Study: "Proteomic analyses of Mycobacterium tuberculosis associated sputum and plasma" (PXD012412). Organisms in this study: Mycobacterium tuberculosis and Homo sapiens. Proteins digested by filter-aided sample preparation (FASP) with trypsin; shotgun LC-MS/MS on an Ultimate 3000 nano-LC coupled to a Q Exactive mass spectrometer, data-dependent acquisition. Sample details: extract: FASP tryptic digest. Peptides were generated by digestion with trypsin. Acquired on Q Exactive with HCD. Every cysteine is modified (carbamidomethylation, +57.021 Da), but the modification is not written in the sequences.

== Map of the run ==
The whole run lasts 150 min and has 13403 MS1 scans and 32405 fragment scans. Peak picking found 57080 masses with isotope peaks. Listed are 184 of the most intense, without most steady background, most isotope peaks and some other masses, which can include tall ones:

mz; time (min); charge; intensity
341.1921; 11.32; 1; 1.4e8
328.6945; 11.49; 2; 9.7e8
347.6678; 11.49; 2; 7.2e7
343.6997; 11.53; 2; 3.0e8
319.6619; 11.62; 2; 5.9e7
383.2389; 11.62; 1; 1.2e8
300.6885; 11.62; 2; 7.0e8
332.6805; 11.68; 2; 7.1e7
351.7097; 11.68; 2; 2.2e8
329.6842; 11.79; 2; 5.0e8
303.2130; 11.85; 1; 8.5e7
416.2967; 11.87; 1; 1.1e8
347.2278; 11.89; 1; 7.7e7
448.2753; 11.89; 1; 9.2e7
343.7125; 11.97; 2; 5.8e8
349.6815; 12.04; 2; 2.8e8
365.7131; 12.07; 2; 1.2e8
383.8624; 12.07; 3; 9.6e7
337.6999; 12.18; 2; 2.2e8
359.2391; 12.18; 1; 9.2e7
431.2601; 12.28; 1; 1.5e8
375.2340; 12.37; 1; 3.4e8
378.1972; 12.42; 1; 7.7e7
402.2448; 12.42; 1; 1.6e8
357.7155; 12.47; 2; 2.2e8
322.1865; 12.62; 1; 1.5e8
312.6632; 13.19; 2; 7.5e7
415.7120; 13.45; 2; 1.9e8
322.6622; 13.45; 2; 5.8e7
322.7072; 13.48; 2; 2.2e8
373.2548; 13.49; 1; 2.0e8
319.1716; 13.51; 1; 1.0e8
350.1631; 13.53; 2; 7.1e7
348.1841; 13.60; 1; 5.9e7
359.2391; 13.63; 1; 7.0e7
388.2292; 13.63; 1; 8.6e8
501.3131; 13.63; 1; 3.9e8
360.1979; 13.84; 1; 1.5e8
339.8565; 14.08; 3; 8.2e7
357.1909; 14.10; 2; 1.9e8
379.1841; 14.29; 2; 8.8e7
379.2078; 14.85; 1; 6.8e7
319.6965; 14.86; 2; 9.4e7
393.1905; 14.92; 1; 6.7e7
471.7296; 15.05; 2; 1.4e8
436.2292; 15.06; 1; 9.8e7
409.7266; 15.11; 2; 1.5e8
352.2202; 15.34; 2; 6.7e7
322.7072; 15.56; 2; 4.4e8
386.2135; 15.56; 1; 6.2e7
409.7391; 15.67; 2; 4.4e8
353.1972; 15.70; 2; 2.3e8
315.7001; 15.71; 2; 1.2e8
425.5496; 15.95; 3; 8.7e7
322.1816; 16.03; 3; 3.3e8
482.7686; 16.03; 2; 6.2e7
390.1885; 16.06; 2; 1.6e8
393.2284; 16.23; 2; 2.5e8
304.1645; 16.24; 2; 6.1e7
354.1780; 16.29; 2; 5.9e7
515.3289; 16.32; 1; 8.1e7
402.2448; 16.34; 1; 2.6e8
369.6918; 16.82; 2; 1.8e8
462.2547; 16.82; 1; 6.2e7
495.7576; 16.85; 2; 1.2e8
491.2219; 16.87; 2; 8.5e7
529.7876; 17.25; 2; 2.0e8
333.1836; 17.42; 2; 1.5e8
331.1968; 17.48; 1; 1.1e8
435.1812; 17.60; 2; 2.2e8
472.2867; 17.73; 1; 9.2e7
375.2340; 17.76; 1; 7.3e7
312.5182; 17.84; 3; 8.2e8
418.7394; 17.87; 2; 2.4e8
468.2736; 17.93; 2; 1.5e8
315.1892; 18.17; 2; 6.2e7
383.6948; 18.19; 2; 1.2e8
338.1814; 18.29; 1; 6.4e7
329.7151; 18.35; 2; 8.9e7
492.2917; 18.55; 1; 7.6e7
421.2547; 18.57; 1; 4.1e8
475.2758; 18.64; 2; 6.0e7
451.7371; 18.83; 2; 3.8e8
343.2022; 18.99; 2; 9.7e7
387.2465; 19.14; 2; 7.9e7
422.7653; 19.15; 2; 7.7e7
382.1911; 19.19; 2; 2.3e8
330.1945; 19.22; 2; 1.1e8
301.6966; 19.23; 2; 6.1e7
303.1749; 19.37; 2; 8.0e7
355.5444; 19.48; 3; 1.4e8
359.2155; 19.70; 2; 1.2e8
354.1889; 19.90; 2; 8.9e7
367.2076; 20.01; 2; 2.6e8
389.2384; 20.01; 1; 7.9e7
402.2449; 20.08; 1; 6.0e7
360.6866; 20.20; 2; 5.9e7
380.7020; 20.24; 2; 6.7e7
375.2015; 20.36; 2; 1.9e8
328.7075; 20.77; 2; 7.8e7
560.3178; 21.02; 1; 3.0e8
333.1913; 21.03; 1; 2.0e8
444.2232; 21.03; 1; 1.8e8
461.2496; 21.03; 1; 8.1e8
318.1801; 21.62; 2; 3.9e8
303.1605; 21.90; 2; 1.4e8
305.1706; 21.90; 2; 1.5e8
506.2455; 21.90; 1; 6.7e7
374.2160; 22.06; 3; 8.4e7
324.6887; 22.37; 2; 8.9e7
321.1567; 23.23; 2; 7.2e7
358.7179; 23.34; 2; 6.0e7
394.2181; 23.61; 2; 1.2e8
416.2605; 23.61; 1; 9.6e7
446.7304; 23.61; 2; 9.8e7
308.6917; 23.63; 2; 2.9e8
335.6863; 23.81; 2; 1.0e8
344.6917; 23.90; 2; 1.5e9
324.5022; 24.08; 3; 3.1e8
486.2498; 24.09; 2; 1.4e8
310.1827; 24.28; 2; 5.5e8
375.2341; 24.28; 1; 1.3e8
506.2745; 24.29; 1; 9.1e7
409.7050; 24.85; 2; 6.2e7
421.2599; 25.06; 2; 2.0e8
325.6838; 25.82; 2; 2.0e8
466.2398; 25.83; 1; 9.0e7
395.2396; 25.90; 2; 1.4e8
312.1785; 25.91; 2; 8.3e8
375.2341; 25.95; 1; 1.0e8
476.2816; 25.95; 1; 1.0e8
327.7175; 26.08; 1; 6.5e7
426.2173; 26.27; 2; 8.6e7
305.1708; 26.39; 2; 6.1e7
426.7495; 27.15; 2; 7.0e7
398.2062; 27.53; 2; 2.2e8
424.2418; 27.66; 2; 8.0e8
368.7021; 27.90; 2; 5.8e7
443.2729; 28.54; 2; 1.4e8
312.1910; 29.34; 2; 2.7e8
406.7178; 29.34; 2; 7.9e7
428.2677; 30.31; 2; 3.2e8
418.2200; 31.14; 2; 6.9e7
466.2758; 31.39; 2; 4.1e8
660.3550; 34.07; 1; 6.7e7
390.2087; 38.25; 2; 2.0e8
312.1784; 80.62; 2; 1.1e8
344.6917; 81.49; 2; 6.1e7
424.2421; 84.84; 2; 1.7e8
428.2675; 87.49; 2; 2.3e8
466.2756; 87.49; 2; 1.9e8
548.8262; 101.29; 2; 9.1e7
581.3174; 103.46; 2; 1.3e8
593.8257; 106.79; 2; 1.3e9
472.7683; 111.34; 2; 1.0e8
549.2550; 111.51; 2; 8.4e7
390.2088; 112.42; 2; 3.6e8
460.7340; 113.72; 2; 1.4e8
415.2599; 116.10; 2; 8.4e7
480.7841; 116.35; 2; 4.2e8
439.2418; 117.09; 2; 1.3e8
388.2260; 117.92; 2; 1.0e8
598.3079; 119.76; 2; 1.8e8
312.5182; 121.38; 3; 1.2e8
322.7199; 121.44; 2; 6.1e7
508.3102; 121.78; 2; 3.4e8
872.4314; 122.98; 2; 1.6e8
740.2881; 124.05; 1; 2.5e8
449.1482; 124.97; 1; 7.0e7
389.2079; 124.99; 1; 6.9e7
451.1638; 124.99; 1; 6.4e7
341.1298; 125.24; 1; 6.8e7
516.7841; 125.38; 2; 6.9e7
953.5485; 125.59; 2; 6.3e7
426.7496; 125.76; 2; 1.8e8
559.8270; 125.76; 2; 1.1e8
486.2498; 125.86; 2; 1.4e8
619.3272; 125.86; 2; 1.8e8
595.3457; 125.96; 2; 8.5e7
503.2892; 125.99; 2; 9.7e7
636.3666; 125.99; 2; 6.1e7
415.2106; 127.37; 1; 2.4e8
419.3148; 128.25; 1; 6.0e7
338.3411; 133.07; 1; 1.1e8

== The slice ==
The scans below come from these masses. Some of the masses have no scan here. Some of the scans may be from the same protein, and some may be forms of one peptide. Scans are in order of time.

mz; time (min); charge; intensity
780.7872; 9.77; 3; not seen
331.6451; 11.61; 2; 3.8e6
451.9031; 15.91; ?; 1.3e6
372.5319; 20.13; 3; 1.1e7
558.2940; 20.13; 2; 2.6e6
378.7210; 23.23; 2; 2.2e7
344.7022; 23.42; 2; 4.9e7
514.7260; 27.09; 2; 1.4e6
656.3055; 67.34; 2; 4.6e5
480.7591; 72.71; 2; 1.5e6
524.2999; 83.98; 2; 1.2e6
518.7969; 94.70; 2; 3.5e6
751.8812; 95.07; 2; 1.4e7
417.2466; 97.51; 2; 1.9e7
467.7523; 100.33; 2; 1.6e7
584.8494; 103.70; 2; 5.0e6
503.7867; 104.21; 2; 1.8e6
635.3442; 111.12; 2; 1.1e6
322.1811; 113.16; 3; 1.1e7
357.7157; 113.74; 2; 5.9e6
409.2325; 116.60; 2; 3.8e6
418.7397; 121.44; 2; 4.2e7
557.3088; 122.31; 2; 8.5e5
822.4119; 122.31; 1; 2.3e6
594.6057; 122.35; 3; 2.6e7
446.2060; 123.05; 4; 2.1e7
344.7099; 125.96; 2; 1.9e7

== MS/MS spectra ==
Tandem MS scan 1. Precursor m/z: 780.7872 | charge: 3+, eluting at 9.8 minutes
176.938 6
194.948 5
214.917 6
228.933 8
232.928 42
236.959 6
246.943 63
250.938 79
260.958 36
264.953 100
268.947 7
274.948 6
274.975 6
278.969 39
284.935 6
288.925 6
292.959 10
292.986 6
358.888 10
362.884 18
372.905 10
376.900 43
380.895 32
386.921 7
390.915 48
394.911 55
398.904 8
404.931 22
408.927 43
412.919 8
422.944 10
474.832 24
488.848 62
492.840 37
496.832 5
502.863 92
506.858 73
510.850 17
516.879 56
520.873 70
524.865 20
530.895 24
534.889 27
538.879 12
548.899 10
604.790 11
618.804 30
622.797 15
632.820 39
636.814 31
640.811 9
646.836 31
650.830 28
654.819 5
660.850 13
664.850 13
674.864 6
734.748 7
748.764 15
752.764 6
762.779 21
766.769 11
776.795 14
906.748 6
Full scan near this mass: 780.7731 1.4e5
What it could be: no peptide assigned

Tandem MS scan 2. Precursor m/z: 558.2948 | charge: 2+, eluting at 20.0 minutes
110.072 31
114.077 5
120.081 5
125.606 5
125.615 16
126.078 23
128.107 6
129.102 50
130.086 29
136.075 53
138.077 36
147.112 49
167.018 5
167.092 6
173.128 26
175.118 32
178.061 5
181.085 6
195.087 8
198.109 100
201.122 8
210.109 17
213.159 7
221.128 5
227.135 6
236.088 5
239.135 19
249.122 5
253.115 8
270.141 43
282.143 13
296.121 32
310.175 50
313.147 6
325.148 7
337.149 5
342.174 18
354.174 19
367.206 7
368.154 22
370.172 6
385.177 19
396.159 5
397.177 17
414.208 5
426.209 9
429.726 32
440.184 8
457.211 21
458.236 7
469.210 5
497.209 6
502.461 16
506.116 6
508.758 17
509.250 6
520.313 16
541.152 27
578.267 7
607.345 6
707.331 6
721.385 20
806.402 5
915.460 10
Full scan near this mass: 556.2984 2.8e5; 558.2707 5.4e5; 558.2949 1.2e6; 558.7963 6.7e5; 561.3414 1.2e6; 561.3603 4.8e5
What it could be:
1) VTGHNSPLYK	high
Peak assignments: 147.112 [y1], 310.175 [y2], 520.313 [y4], 607.345 [y5], 721.385 [y6], 429.726 [y7²⁺], 915.460 [y8], 458.236 [y8²⁺], 508.758 [y9²⁺], 201.122 [b2], 509.250 [b5], 806.402 [b8], 129.102 [y1-H2O], 130.086 [y1-NH3], 578.267 [b6-H2O], 173.128 [a2], 396.159 [internal GHNS], 110.072 [H immonium], 136.075 [Y immonium]

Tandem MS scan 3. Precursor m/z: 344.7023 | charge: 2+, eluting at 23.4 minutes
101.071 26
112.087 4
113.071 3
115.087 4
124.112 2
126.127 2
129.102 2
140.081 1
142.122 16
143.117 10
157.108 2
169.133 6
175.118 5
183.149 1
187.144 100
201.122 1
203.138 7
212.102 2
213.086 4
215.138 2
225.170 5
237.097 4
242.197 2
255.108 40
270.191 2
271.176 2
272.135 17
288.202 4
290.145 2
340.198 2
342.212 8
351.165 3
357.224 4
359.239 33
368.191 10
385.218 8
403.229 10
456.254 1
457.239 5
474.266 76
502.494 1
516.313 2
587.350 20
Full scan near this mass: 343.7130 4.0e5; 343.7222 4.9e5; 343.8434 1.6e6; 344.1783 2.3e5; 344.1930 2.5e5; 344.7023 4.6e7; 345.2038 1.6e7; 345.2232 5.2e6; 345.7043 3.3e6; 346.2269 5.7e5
What it could be:
1) KAAAGSAL	low
Peak assignments: 203.138 [y2], 271.176 [b3], 342.212 [b4]

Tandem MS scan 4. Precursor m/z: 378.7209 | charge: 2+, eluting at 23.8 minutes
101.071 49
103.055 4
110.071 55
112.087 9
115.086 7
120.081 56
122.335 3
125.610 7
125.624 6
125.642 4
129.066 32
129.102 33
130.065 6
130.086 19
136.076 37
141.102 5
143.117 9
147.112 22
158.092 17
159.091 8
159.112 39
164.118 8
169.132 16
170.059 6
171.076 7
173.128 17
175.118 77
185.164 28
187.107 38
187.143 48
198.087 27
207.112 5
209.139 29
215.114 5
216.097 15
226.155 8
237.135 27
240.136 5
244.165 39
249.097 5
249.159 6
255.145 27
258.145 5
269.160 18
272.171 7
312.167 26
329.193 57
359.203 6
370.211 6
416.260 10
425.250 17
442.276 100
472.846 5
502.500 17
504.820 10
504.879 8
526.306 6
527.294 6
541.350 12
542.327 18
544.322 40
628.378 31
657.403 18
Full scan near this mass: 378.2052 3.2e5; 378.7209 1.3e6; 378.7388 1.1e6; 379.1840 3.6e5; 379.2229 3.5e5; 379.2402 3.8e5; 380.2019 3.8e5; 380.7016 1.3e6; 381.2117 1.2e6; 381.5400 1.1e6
What it could be:
1) GASVLGPR	high
Peak assignments: 175.118 [y1], 272.171 [y2], 329.193 [y3], 442.276 [y4], 541.350 [y5], 628.378 [y6], 129.066 [b2], 216.097 [b3], 158.092 [y1-NH3], 255.145 [y2-NH3], 312.167 [y3-NH3], 425.250 [y4-NH3], 198.087 [b3-H2O], 101.071 [a2], 370.211 [parent-NH3²⁺], 240.136 [internal ASV-H2O], 258.145 [internal ASV], 112.087 [R-NH3 immonium]

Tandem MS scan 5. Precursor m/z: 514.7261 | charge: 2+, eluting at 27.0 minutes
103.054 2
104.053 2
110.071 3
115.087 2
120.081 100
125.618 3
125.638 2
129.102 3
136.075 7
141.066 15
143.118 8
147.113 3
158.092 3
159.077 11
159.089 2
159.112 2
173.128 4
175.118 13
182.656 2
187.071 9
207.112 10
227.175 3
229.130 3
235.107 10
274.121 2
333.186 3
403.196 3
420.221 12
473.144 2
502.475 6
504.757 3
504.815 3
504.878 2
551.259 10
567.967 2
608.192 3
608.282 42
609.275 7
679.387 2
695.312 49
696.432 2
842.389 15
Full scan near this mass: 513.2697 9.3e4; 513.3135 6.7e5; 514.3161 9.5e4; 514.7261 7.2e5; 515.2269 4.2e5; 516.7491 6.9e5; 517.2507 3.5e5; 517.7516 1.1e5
What it could be:
1) ADFSGMSSAR	high
Peak assignments: 175.118 [y1], 333.186 [y3], 420.221 [y4], 551.259 [y5], 608.282 [y6], 695.312 [y7], 187.071 [b2], 158.092 [y1-NH3], 229.130 [y2-NH3], 403.196 [y4-NH3], 159.077 [a2], 207.112 [internal FS-CO], 235.107 [internal FS], 104.053 [M immonium], 120.081 [F immonium]

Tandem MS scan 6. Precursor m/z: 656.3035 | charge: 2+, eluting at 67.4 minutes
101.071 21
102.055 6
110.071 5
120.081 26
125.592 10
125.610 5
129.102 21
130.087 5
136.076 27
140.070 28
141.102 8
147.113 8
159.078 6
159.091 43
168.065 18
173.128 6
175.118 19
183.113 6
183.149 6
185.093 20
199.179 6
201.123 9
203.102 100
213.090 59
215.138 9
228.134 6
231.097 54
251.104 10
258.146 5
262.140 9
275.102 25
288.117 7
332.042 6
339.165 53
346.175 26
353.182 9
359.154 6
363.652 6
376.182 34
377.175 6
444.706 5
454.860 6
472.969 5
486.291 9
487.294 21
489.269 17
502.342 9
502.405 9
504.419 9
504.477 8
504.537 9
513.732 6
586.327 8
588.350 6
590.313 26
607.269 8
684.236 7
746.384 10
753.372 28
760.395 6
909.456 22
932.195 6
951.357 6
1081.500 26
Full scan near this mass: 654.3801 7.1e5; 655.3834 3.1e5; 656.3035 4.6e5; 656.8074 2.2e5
What it could be:
1) TEGDGVYTLNDK	high
Peak assignments: 147.113 [y1], 262.140 [y2], 376.182 [y3], 489.269 [y4], 590.313 [y5], 753.372 [y6], 909.456 [y8], 1081.500 [y10], 231.097 [b2], 288.117 [b3], 129.102 [y1-H2O], 130.087 [y1-NH3], 359.154 [y3-NH3], 213.090 [b2-H2O], 203.102 [a2], 215.138 [internal TL], 228.134 [internal LN], 102.055 [E immonium], 136.076 [Y immonium]

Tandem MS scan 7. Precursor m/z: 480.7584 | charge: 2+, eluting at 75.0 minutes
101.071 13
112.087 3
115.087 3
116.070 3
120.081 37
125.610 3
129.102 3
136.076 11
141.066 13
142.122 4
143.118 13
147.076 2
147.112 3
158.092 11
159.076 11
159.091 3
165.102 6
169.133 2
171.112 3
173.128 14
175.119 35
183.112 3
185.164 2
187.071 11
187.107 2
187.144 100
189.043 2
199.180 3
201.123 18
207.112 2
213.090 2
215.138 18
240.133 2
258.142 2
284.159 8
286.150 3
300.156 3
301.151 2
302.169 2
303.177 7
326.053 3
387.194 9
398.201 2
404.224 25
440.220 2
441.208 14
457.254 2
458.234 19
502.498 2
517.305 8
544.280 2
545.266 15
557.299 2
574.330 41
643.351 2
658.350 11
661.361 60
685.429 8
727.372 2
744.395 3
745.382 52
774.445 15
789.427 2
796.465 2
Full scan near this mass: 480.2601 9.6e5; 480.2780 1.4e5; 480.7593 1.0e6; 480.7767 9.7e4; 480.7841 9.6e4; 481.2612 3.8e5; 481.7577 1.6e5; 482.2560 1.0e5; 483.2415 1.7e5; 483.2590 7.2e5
What it could be:
1) ADLSGITGAR	high
Peak assignments: 175.119 [y1], 303.177 [y3], 404.224 [y4], 517.305 [y5], 574.330 [y6], 661.361 [y7], 774.445 [y8], 187.071 [b2], 300.156 [b3], 158.092 [y1-NH3], 286.150 [y3-NH3], 643.351 [y7-H2O], 159.076 [a2], 240.133 [internal LSG-H2O], 258.142 [internal LSG], 112.087 [R-NH3 immonium]

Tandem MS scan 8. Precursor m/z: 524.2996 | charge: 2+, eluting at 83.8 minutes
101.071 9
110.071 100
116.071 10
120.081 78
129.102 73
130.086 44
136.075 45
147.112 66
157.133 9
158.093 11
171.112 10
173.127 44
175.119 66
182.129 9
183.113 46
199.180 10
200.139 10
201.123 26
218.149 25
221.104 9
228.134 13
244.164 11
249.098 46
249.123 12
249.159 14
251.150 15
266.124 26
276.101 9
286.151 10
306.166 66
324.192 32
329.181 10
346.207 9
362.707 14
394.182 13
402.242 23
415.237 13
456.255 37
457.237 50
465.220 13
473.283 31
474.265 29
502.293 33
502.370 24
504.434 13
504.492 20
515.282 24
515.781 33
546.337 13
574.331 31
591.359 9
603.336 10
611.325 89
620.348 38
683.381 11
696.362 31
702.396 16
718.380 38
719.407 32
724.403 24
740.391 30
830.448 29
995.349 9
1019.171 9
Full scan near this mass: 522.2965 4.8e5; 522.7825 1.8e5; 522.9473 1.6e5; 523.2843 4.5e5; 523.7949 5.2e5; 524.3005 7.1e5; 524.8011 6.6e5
What it could be:
1) (-17.03)-QVLLHQQAK	high
Peak assignments: 147.112 [y1], 218.149 [y2], 346.207 [y3], 474.265 [y4], 611.325 [y5], 306.166 [y5²⁺], 724.403 [y6], 362.707 [y6²⁺], 324.192 [b3], 574.331 [b5], 702.396 [b6], 830.448 [b7], 129.102 [y1-H2O], 130.086 [y1-NH3], 200.139 [y2-H2O], 201.123 [y2-NH3], 329.181 [y3-NH3], 456.255 [y4-H2O], 457.237 [y4-NH3], 183.113 [a2], 546.337 [a5], 515.781 [parent-NH3²⁺], 251.150 [internal LH], 266.124 [internal HQ], 394.182 [internal HQQ], 465.220 [internal HQQA], 101.071 [Q immonium], 110.071 [H immonium]

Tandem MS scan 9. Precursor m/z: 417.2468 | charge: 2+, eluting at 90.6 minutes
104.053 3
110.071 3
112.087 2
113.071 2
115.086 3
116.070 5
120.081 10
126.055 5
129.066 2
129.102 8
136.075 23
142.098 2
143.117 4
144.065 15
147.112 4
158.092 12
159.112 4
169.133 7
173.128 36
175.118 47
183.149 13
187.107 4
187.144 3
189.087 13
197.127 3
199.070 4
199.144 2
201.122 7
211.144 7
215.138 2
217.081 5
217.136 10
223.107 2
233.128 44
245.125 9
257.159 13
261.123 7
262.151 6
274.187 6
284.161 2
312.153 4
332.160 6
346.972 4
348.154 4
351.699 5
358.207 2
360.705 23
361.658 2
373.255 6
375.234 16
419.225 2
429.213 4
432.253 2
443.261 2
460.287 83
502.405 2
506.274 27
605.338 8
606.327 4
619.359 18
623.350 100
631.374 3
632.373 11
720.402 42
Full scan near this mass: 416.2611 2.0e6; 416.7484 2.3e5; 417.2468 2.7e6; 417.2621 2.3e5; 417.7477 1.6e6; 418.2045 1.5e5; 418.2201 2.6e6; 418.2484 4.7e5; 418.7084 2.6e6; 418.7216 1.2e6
What it could be:
1) LPYSVVR	fairly high
2) IPYSVVR	very low
These differ only by I and L, which have the same mass.
Peak assignments (top candidate): 175.118 [y1], 274.187 [y2], 373.255 [y3], 460.287 [y4], 623.350 [y5], 720.402 [y6], 360.705 [y6²⁺], 211.144 [b2], 158.092 [y1-NH3], 257.159 [y2-NH3], 443.261 [y4-NH3], 605.338 [y5-H2O], 606.327 [y5-NH3], 351.699 [y6-H2O²⁺], 183.149 [a2], 159.112 [internal SV-CO], 187.107 [internal SV], 199.144 [internal VV], 233.128 [internal PY-CO], 261.123 [internal PY], 348.154 [internal PYS], 112.087 [R-NH3 immonium], 136.075 [Y immonium]

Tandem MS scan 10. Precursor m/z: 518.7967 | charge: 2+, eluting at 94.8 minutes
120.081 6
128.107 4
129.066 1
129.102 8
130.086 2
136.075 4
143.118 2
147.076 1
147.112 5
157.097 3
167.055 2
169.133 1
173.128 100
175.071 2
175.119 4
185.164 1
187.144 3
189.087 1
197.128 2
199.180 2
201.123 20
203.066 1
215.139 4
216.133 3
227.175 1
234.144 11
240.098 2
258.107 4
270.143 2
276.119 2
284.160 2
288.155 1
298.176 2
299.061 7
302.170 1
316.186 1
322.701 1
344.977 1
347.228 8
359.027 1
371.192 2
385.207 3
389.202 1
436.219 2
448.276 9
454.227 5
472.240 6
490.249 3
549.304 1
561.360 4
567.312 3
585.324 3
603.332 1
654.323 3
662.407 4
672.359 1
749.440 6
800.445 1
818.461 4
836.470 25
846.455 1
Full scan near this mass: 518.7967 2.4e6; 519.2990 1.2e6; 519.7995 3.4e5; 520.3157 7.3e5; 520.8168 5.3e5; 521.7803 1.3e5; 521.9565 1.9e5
What it could be:
1) SLSSTLTLSK	high
Peak assignments: 147.112 [y1], 234.144 [y2], 347.228 [y3], 448.276 [y4], 561.360 [y5], 662.407 [y6], 749.440 [y7], 836.470 [y8], 201.123 [b2], 288.155 [b3], 129.102 [y1-H2O], 130.086 [y1-NH3], 216.133 [y2-H2O], 322.701 [y6-H2O²⁺], 818.461 [y8-H2O], 270.143 [b3-H2O], 672.359 [b7-H2O], 173.128 [a2], 147.076 [internal SS-CO], 175.071 [internal SS], 187.144 [internal TL-CO], 189.087 [internal ST], 197.128 [internal TL-H2O], 215.139 [internal TL], 258.107 [internal SST-H2O], 276.119 [internal SST], 284.160 [internal STL-H2O], 298.176 [internal TLT-H2O], 302.170 [internal STL], 316.186 [internal TLT], 389.202 [internal LSST]

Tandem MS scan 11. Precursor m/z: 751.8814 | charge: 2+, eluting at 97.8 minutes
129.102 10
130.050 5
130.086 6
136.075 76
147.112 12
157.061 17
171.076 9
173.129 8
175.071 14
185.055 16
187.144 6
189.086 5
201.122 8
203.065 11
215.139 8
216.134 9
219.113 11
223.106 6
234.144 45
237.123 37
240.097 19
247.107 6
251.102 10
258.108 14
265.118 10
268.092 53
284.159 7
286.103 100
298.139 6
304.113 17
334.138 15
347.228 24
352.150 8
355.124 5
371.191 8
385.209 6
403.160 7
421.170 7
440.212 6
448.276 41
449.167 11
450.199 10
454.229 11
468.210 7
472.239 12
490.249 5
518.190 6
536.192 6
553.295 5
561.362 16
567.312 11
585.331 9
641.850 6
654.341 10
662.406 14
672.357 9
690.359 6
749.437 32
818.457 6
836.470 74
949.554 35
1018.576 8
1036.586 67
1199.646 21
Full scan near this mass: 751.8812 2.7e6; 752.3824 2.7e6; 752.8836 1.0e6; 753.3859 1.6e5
Compared with scan 10, the neutral mass is about 466.17 Da heavier. Shared peaks include scan 10's y1, y2, y3, y4, y5, y6, y7 and y8.
What it could be:
1) DSTYSLSSTLTLSK	high
Peak assignments: 147.112 [y1], 234.144 [y2], 347.228 [y3], 448.276 [y4], 561.362 [y5], 662.406 [y6], 749.437 [y7], 836.470 [y8], 949.554 [y9], 1036.586 [y10], 1199.646 [y11], 203.065 [b2], 304.113 [b3], 129.102 [y1-H2O], 130.086 [y1-NH3], 216.134 [y2-H2O], 818.457 [y8-H2O], 1018.576 [y10-H2O], 641.850 [y12-H2O²⁺], 185.055 [b2-H2O], 286.103 [b3-H2O], 449.167 [b4-H2O], 536.192 [b5-H2O], 175.071 [a2], 171.076 [internal ST-H2O], 173.129 [internal SL-CO], 187.144 [internal TL-CO], 189.086 [internal ST], 201.122 [internal SL], 215.139 [internal TL], 223.106 [internal YS-CO], 237.123 [internal TY-CO], 247.107 [internal TY-H2O], 251.102 [internal YS], 265.118 [internal TY], 334.138 [internal STY-H2O], 352.150 [internal STY], 136.075 [Y immonium]

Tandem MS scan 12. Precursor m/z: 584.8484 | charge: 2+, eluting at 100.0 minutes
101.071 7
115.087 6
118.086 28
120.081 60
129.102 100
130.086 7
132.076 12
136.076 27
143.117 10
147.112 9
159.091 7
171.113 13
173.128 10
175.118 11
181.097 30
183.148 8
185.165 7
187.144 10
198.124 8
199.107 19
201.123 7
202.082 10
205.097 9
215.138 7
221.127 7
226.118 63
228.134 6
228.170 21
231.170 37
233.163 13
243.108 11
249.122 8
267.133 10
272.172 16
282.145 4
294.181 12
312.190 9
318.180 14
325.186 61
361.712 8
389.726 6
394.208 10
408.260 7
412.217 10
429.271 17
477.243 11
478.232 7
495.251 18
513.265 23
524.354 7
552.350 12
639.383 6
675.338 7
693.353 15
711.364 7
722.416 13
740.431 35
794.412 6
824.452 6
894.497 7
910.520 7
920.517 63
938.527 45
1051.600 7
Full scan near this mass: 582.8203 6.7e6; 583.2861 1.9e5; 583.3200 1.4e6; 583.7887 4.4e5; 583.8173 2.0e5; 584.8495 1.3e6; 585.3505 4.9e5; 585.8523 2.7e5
What it could be:
1) KVPQVSTPTLV	high
Peak assignments: 118.086 [y1], 231.170 [y2], 429.271 [y4], 228.170 [b2], 552.350 [b5], 639.383 [b6], 740.431 [b7], 938.527 [b9], 722.416 [b7-H2O], 361.712 [b7-H2O²⁺], 920.517 [b9-H2O], 524.354 [a5], 294.181 [internal PTL-H2O], 312.190 [internal PTL], 325.186 [internal VPQ], 412.217 [internal PQVS], 513.265 [internal PQVST], 101.071 [Q immonium]

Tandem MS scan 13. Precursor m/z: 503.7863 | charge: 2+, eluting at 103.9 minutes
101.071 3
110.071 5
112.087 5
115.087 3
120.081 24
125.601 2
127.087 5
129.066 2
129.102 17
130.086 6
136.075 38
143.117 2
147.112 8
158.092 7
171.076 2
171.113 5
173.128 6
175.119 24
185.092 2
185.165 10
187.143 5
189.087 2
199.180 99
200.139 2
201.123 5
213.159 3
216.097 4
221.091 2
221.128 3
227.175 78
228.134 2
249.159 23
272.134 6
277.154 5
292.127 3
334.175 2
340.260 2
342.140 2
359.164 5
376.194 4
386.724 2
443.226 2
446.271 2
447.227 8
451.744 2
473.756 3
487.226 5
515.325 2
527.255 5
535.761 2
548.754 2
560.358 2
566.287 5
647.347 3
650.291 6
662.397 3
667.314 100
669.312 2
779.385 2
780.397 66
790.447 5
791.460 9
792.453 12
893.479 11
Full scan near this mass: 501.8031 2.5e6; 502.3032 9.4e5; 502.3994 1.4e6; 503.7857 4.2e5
What it could be:
1) LLIYGASNR	medium
2) LLLYGSANR	very low
The evidence is split between these peptides.
Peak assignments (top candidate): 175.119 [y1], 376.194 [y3], 447.227 [y4], 667.314 [y6], 780.397 [y7], 893.479 [y8], 227.175 [b2], 340.260 [b3], 158.092 [y1-NH3], 272.134 [y2-NH3], 359.164 [y3-NH3], 487.226 [y5-NH3], 650.291 [y6-NH3], 199.180 [a2], 101.071 [internal GA-CO], 129.066 [internal GA], 216.097 [internal GAS], 221.091 [internal YG], 249.159 [internal IY-CO], 277.154 [internal IY], 292.127 [internal YGA], 334.175 [internal IYG], 112.087 [R-NH3 immonium], 136.075 [Y immonium]

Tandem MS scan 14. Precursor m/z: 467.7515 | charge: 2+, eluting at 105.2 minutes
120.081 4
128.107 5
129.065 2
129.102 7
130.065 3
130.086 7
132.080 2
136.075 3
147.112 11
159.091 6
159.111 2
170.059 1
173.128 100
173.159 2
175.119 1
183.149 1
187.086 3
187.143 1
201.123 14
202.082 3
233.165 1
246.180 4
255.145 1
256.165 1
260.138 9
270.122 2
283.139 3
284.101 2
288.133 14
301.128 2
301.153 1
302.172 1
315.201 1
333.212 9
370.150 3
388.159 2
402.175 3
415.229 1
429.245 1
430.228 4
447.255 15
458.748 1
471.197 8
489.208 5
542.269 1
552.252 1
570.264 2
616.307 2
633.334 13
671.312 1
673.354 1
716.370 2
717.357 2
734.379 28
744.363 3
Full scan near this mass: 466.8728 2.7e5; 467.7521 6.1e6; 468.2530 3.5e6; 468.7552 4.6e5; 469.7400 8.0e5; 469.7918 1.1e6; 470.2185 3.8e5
What it could be:
1) SLTWNSVK	high
Peak assignments: 147.112 [y1], 246.180 [y2], 333.212 [y3], 447.255 [y4], 633.334 [y5], 734.379 [y6], 201.123 [b2], 302.172 [b3], 129.102 [y1-H2O], 130.086 [y1-NH3], 315.201 [y3-H2O], 429.245 [y4-H2O], 430.228 [y4-NH3], 616.307 [y5-NH3], 716.370 [y6-H2O], 717.357 [y6-NH3], 415.229 [y7-H2O²⁺], 671.312 [b6-H2O], 173.128 [a2], 458.748 [parent-H2O²⁺], 202.082 [internal NS], 260.138 [internal TW-CO], 270.122 [internal TW-H2O], 288.133 [internal TW], 301.128 [internal WN], 370.150 [internal WNS-H2O], 388.159 [internal WNS], 402.175 [internal TWN], 489.208 [internal TWNS], 159.091 [W immonium]

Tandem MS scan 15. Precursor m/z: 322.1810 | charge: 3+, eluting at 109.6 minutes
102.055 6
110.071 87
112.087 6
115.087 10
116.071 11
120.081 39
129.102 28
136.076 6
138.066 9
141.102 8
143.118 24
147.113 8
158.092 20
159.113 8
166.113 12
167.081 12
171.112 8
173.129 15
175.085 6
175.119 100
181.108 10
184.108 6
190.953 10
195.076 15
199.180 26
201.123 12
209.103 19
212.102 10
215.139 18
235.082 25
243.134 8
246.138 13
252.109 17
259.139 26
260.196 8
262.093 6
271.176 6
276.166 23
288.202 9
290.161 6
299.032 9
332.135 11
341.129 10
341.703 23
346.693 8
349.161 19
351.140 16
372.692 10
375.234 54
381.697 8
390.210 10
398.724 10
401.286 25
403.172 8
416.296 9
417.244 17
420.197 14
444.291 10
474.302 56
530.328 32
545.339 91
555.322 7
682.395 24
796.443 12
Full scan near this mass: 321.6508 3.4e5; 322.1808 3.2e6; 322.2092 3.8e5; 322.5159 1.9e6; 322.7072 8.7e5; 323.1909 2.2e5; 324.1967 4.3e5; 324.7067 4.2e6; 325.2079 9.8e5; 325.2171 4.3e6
What it could be:
1) APNHAVVTR	high
Peak assignments: 175.119 [y1], 276.166 [y2], 375.234 [y3], 474.302 [y4], 545.339 [y5], 682.395 [y6], 341.703 [y6²⁺], 796.443 [y7], 398.724 [y7²⁺], 420.197 [b4], 158.092 [y1-NH3], 259.139 [y2-NH3], 390.210 [y7-NH3²⁺], 403.172 [b4-NH3], 141.102 [a2], 143.118 [internal AV-CO], 171.112 [internal AV], 173.129 [internal VT-CO], 181.108 [internal HA-CO], 184.108 [internal PN-CO], 201.123 [internal VT], 209.103 [internal HA], 212.102 [internal PN], 252.109 [internal NH], 349.161 [internal PNH], 110.071 [H immonium], 112.087 [R-NH3 immonium]

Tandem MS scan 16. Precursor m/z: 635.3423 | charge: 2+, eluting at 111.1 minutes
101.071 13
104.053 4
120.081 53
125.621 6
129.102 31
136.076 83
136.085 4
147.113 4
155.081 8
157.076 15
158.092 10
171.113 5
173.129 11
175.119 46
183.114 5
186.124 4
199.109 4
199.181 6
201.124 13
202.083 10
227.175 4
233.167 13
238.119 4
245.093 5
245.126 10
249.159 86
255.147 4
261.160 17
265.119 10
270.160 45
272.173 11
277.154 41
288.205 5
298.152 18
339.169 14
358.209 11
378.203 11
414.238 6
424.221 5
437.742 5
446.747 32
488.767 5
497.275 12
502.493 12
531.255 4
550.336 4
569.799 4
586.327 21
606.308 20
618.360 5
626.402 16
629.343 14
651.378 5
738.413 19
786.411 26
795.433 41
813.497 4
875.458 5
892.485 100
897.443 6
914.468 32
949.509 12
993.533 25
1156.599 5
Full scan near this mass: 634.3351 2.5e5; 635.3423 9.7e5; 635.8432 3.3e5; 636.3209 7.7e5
What it could be:
1) IYTPGSTVLYR	high
Peak assignments: 175.119 [y1], 550.336 [y4], 651.378 [y5], 738.413 [y6], 795.433 [y7], 892.485 [y8], 446.747 [y8²⁺], 993.533 [y9], 497.275 [y9²⁺], 1156.599 [y10], 277.154 [b2], 378.203 [b3], 158.092 [y1-NH3], 875.458 [y8-NH3], 437.742 [y8-H2O²⁺], 569.799 [y10-H2O²⁺], 249.159 [a2], 155.081 [internal PG], 171.113 [internal TP-CO], 173.129 [internal TV-CO], 183.114 [internal TV-H2O], 199.109 [internal TP], 201.124 [internal TV], 265.119 [internal YT], 136.076 [Y immonium]

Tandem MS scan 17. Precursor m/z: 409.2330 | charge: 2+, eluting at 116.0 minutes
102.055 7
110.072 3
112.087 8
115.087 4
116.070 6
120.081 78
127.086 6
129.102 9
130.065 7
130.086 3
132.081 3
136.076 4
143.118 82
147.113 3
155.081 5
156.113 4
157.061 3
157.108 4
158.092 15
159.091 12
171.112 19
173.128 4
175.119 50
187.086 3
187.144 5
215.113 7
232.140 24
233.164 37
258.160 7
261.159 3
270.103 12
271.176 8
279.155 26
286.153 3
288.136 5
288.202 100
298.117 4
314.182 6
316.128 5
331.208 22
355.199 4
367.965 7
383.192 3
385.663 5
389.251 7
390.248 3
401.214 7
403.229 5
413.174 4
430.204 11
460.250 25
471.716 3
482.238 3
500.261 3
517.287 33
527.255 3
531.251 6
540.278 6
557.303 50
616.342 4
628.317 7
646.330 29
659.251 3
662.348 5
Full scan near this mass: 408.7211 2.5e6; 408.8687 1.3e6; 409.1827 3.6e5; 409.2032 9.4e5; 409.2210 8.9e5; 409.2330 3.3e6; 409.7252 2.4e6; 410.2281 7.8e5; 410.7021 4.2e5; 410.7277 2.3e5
What it could be:
1) LFPGDLR	high
Peak assignments: 175.119 [y1], 288.202 [y2], 403.229 [y3], 460.250 [y4], 557.303 [y5], 279.155 [y5²⁺], 261.159 [b2], 157.108 [y1-H2O], 158.092 [y1-NH3], 271.176 [y2-NH3], 540.278 [y5-NH3], 233.164 [a2], 127.086 [internal PG-CO], 155.081 [internal PG], 383.192 [internal PGDL], 112.087 [R-NH3 immonium], 120.081 [F immonium]

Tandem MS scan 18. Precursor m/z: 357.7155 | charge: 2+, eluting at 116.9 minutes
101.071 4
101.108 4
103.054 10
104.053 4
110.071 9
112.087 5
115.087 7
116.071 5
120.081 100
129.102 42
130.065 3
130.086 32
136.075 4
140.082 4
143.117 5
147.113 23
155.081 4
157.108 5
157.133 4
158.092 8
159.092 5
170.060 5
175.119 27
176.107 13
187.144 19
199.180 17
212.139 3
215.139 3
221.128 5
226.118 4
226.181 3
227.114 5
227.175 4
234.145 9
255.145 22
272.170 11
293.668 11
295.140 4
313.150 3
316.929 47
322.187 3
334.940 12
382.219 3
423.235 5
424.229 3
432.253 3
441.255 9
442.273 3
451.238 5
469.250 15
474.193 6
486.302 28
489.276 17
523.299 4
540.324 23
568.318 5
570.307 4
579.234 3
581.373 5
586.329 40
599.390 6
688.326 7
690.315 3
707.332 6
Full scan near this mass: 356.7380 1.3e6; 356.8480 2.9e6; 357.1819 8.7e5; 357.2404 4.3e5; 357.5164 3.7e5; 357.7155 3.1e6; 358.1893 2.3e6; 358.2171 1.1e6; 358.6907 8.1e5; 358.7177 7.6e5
What it could be:
1) KPGASVR	medium
2) KPGGSLR	very low
The evidence is split between these peptides.
Peak assignments (top candidate): 175.119 [y1], 432.253 [y4], 489.276 [y5], 586.329 [y6], 293.668 [y6²⁺], 221.128 [b5²⁺], 157.108 [y1-H2O], 158.092 [y1-NH3], 568.318 [y6-H2O], 423.235 [b5-H2O], 101.108 [a1], 226.118 [internal PGA], 313.150 [internal PGAS], 112.087 [R-NH3 immonium]

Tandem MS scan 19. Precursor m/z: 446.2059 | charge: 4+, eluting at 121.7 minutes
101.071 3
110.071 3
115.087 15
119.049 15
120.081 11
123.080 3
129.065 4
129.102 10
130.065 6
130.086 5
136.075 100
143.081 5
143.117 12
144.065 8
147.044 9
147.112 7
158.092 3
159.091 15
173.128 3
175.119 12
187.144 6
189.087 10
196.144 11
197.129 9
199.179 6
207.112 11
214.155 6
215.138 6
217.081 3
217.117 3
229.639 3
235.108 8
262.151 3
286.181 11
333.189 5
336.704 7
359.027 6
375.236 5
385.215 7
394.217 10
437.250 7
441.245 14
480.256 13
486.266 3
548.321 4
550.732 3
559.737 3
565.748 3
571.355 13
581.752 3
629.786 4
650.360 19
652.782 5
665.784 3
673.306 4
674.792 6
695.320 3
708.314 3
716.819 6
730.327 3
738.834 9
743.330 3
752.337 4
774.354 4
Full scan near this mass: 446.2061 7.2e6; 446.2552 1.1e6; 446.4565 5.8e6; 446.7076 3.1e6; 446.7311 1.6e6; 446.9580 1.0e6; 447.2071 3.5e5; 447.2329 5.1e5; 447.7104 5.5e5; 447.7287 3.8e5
What it could be:
1) YAASSYLSLTPEQWK with a calcium ion in place of two protons (+37.947 Da); the site is not settled	low
Peak assignments: 147.112 [y1], 333.189 [y2], 695.320 [y11²⁺], 738.834 [y12²⁺], 774.354 [y13²⁺], 235.108 [b2], 129.102 [y1-H2O], 130.086 [y1-NH3], 730.327 [y12-NH3²⁺], 207.112 [a2], 101.071 [Q immonium], 136.075 [Y immonium], 159.091 [W immonium]

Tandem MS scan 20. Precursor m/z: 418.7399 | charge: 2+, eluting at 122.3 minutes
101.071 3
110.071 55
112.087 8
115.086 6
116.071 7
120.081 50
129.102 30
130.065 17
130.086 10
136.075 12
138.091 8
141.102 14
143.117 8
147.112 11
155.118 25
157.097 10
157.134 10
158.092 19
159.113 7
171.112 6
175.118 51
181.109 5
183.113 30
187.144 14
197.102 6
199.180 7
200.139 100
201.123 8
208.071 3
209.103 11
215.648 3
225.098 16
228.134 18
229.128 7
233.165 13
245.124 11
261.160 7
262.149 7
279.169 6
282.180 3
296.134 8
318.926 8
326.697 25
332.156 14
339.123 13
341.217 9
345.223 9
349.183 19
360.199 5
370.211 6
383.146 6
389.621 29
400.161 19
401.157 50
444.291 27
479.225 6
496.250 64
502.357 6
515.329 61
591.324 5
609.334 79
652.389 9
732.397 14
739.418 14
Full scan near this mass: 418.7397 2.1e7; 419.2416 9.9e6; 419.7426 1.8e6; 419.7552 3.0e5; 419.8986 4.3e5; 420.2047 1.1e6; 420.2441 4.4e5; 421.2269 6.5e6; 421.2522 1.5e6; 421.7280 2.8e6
What it could be:
1) PSHAVVAR	high
Peak assignments: 175.118 [y1], 345.223 [y3], 444.291 [y4], 515.329 [y5], 652.389 [y6], 326.697 [y6²⁺], 739.418 [y7], 370.211 [y7²⁺], 591.324 [b6], 158.092 [y1-NH3], 229.128 [y2-NH3], 157.097 [a2], 296.134 [internal SHA], 341.217 [internal AVVA], 110.071 [H immonium], 112.087 [R-NH3 immonium]

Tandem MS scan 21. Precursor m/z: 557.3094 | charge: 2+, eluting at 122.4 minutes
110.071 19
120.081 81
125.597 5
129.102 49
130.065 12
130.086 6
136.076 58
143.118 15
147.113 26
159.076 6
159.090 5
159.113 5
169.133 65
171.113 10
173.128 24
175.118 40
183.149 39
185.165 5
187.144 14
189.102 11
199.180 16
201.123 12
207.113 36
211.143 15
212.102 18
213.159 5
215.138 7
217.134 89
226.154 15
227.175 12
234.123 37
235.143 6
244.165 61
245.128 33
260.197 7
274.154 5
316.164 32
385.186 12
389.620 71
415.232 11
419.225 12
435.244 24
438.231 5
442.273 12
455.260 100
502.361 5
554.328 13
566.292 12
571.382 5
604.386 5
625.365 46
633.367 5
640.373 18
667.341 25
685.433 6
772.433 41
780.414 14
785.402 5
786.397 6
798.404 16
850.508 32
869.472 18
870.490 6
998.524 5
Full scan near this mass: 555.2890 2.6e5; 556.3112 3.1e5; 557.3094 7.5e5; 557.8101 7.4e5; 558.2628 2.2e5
What it could be:
1) LMPFAVPNPK	high
Peak assignments: 147.113 [y1], 244.165 [y2], 455.260 [y4], 554.328 [y5], 625.365 [y6], 772.433 [y7], 435.244 [y8²⁺], 245.128 [b2], 129.102 [y1-H2O], 130.086 [y1-NH3], 226.154 [y2-H2O], 438.231 [y4-NH3], 217.134 [a2], 316.164 [internal PFA], 415.232 [internal PFAV], 120.081 [F immonium]

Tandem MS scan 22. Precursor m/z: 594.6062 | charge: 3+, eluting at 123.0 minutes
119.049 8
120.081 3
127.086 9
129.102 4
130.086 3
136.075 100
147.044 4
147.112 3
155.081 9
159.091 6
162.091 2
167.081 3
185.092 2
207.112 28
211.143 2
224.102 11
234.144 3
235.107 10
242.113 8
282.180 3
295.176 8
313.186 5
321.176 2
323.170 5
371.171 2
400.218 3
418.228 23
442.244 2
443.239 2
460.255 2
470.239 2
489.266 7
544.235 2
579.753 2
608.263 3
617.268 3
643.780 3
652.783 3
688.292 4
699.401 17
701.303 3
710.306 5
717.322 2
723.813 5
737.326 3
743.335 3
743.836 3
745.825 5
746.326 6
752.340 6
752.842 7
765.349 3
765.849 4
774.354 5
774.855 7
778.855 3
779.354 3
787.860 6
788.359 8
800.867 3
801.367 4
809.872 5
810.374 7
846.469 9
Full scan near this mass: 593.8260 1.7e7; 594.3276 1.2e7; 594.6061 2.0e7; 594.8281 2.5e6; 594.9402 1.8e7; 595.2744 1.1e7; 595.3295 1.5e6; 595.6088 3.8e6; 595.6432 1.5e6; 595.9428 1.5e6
What it could be: no confident match

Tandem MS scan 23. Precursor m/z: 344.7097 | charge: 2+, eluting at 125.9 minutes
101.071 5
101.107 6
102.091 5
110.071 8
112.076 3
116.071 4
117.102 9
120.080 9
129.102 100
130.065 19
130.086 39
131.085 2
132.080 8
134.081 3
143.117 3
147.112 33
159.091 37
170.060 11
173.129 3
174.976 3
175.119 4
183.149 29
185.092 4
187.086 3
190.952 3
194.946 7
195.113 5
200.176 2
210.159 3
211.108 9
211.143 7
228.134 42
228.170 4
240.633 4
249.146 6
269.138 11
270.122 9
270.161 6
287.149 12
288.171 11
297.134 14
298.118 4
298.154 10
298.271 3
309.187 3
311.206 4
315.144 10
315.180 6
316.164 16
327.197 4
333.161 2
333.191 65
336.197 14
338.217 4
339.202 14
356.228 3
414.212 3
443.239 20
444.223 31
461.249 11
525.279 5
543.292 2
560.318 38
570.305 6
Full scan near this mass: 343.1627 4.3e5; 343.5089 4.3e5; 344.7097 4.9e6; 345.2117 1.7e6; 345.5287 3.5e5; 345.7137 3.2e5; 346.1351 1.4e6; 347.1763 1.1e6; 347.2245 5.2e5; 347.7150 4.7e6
What it could be:
1) KVAGASR	medium
2) KVGSAAR	very low
The evidence is split between these peptides.
Peak assignments (top candidate): 175.119 [y1], 333.191 [y3], 461.249 [y5], 560.318 [y6], 228.170 [b2], 356.228 [b4], 315.180 [y3-H2O], 316.164 [y3-NH3], 443.239 [y5-H2O], 444.223 [y5-NH3], 543.292 [y6-NH3], 210.159 [b2-H2O], 211.143 [b2-NH3], 338.217 [b4-H2O], 339.202 [b4-NH3], 101.107 [a1], 200.176 [a2], 336.197 [parent-NH3²⁺], 228.134 [internal VAG]

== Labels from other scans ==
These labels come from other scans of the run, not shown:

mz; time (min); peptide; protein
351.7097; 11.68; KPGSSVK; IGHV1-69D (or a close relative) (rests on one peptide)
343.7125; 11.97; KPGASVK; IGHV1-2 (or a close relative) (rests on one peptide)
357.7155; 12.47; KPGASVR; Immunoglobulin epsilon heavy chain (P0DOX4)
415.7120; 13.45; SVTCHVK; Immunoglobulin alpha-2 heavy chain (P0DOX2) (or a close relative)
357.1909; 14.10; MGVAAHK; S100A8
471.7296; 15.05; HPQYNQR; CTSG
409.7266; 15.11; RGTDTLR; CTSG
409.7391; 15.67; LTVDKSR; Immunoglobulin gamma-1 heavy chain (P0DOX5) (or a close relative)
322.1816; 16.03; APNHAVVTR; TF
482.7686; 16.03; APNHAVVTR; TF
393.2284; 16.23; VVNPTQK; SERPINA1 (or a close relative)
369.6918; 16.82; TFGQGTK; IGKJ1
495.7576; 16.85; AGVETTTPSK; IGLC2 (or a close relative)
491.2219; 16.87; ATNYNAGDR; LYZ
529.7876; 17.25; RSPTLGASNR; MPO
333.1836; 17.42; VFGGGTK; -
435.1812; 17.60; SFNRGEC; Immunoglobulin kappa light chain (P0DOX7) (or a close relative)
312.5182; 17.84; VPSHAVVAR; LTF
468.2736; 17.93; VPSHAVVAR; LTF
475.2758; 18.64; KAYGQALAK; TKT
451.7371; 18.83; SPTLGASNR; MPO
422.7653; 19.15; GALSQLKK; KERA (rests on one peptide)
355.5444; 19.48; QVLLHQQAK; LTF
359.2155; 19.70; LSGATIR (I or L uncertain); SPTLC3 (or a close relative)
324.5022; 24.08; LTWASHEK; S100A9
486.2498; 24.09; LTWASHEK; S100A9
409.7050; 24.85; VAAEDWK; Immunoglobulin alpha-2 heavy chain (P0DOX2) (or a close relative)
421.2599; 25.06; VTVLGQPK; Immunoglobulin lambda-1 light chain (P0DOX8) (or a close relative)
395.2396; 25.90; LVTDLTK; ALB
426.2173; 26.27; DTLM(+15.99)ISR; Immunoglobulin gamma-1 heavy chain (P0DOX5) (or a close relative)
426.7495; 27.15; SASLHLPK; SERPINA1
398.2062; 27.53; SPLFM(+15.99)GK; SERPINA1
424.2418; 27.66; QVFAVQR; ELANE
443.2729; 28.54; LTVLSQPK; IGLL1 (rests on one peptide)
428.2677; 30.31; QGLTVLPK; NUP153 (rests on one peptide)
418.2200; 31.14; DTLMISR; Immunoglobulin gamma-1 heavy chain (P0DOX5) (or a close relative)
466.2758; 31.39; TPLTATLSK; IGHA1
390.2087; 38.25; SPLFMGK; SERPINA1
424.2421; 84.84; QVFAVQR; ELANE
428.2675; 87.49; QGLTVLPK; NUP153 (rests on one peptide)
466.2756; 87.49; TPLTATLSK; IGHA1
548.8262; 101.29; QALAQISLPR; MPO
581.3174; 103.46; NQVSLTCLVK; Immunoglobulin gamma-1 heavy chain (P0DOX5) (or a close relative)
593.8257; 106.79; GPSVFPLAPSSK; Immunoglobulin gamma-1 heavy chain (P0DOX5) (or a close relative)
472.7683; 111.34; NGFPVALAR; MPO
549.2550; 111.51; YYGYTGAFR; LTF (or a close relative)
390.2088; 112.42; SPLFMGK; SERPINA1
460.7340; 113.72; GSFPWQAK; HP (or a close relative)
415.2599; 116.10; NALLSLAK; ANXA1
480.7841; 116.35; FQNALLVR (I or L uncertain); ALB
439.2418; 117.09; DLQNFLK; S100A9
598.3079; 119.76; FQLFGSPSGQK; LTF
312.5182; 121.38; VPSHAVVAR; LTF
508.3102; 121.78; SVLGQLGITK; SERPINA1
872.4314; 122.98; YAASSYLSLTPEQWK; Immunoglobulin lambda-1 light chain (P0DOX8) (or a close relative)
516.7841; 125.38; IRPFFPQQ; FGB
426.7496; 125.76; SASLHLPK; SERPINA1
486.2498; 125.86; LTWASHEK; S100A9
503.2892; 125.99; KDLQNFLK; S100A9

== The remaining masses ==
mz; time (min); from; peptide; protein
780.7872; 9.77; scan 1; unlabelled; -
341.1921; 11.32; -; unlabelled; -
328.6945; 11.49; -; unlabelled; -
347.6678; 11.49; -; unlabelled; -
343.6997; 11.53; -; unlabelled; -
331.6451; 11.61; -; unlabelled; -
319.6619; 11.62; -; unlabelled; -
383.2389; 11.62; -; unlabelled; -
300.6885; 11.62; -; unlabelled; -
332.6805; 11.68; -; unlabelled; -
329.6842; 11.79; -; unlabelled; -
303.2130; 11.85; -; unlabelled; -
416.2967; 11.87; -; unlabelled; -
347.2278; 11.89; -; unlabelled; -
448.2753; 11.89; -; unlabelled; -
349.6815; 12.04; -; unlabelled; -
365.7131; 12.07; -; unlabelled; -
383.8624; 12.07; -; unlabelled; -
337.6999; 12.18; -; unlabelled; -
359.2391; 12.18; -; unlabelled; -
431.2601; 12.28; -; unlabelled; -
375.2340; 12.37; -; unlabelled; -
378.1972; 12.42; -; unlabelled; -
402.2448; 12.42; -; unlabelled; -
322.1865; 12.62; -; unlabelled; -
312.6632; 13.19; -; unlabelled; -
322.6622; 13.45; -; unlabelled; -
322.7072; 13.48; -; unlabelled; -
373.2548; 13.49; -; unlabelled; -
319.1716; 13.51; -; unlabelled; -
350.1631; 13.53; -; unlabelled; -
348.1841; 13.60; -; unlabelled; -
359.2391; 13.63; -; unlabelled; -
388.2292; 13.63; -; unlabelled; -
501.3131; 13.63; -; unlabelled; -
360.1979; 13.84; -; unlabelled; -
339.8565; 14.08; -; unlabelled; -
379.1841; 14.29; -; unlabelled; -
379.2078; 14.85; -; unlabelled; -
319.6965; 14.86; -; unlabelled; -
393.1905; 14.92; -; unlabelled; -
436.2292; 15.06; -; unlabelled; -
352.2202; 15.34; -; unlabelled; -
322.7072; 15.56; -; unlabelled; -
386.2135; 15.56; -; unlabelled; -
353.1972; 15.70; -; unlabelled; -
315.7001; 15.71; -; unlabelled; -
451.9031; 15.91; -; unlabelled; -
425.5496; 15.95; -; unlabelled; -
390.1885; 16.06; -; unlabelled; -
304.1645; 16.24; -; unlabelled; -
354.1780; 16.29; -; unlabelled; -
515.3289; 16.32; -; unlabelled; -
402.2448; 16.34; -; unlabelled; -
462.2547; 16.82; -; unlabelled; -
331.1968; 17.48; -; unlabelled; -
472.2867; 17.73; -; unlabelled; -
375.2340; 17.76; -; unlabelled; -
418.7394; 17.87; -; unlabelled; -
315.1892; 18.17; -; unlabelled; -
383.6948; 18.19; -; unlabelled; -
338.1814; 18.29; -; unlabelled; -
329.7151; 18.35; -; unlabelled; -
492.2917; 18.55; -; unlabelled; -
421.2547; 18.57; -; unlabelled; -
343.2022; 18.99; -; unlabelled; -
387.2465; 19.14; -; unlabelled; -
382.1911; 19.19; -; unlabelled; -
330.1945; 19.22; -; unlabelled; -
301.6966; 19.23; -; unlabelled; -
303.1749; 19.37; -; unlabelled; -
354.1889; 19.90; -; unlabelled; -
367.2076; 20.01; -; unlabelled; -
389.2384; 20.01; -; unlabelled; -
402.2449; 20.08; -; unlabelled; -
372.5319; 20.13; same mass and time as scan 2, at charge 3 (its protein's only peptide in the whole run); VTGHNSPLYK; CHIT1 (rests on one peptide)
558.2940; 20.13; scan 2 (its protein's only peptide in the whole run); VTGHNSPLYK; CHIT1 (rests on one peptide)
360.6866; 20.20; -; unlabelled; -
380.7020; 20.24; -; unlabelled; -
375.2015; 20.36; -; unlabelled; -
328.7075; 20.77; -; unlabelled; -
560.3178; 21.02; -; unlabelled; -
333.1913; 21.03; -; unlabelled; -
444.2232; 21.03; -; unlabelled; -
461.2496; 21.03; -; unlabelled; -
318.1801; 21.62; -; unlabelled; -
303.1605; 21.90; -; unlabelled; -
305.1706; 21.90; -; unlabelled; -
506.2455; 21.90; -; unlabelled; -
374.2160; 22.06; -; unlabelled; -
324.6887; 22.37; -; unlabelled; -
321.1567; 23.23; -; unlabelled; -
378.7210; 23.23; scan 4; GASVLGPR; MMP9
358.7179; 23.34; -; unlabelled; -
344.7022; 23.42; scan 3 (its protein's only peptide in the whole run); KAAAGSAL (only a guess); pks2, if the peptide is right (rests on one peptide)
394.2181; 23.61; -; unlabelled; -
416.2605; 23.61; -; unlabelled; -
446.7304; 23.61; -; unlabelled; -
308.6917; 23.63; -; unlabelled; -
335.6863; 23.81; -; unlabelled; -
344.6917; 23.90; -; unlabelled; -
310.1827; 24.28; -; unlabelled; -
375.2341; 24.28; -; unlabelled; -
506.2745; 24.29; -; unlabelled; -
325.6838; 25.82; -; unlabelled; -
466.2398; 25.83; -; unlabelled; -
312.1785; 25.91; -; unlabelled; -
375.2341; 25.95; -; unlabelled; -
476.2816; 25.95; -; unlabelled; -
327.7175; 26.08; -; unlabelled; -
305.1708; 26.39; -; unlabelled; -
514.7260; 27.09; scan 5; ADFSGMSSAR; SERPINB10
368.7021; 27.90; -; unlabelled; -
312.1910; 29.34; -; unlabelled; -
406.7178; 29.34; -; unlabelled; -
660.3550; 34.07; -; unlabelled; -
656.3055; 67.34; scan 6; TEGDGVYTLNDK; HP (or a close relative)
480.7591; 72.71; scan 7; ADLSGITGAR; SERPINA3
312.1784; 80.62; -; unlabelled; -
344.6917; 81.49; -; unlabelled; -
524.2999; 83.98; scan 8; (-17.03)-QVLLHQQAK; LTF
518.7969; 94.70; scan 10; SLSSTLTLSK; Immunoglobulin kappa light chain (P0DOX7) (or a close relative)
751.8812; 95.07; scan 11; DSTYSLSSTLTLSK; Immunoglobulin kappa light chain (P0DOX7) (or a close relative)
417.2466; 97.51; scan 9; LPYSVVR; C3 (or a close relative)
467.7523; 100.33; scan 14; SLTWNSVK; LTF
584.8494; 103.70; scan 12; KVPQVSTPTLV; ALB
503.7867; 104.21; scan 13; LLIYGASNR (uncertain); -
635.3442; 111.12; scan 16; IYTPGSTVLYR; C3
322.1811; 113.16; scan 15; APNHAVVTR; TF
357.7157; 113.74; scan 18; KPGASVR (uncertain); Immunoglobulin epsilon heavy chain (P0DOX4), if the peptide is right
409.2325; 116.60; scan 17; LFPGDLR; MMP9
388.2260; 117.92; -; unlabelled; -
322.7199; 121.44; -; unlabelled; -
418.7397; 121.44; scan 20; PSHAVVAR; LTF
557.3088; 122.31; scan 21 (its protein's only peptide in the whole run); LMPFAVPNPK; FAH (rests on one peptide)
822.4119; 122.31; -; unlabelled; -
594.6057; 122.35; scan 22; unlabelled; -
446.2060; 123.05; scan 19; YAASSYLSLTPEQWK with a calcium ion in place of two protons (+37.947 Da); the site is not settled (only a guess); Immunoglobulin lambda-1 light chain (P0DOX8) (or a close relative), if the peptide is right
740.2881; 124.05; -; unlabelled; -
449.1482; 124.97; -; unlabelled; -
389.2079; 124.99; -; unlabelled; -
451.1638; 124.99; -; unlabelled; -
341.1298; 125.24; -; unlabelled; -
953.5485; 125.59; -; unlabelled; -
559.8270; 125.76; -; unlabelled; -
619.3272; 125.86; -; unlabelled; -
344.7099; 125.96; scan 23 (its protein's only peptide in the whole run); KVAGASR (uncertain); ADH5, if the peptide is right (rests on one peptide)
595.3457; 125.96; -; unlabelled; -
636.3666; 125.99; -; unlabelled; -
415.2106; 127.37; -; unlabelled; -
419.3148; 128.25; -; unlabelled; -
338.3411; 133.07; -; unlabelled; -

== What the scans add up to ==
- Scans 4 and 17: 2 peptides of Matrix metalloproteinase-9 (MMP9, P14780). These scans cover residues 30-36 and 592-599 of its 707 residues.
- Scans 8, 14 and 20: 3 peptides of Lactotransferrin (LTF, P02788). These scans cover residues 270-277, 466-473 and 630-638 of its 710 residues.
- Scans 9 and 16: 2 peptides of Complement C3 (C3, P01024). These scans cover residues 138-148 and 835-841 of its 1663 residues. 1 of the peptides could also come from a close relative.
- Scans 10 and 11: 2 peptides of Immunoglobulin kappa light chain (P0DOX7). These scans cover residues 170-183 of its 214 residues. Each could also come from a close relative.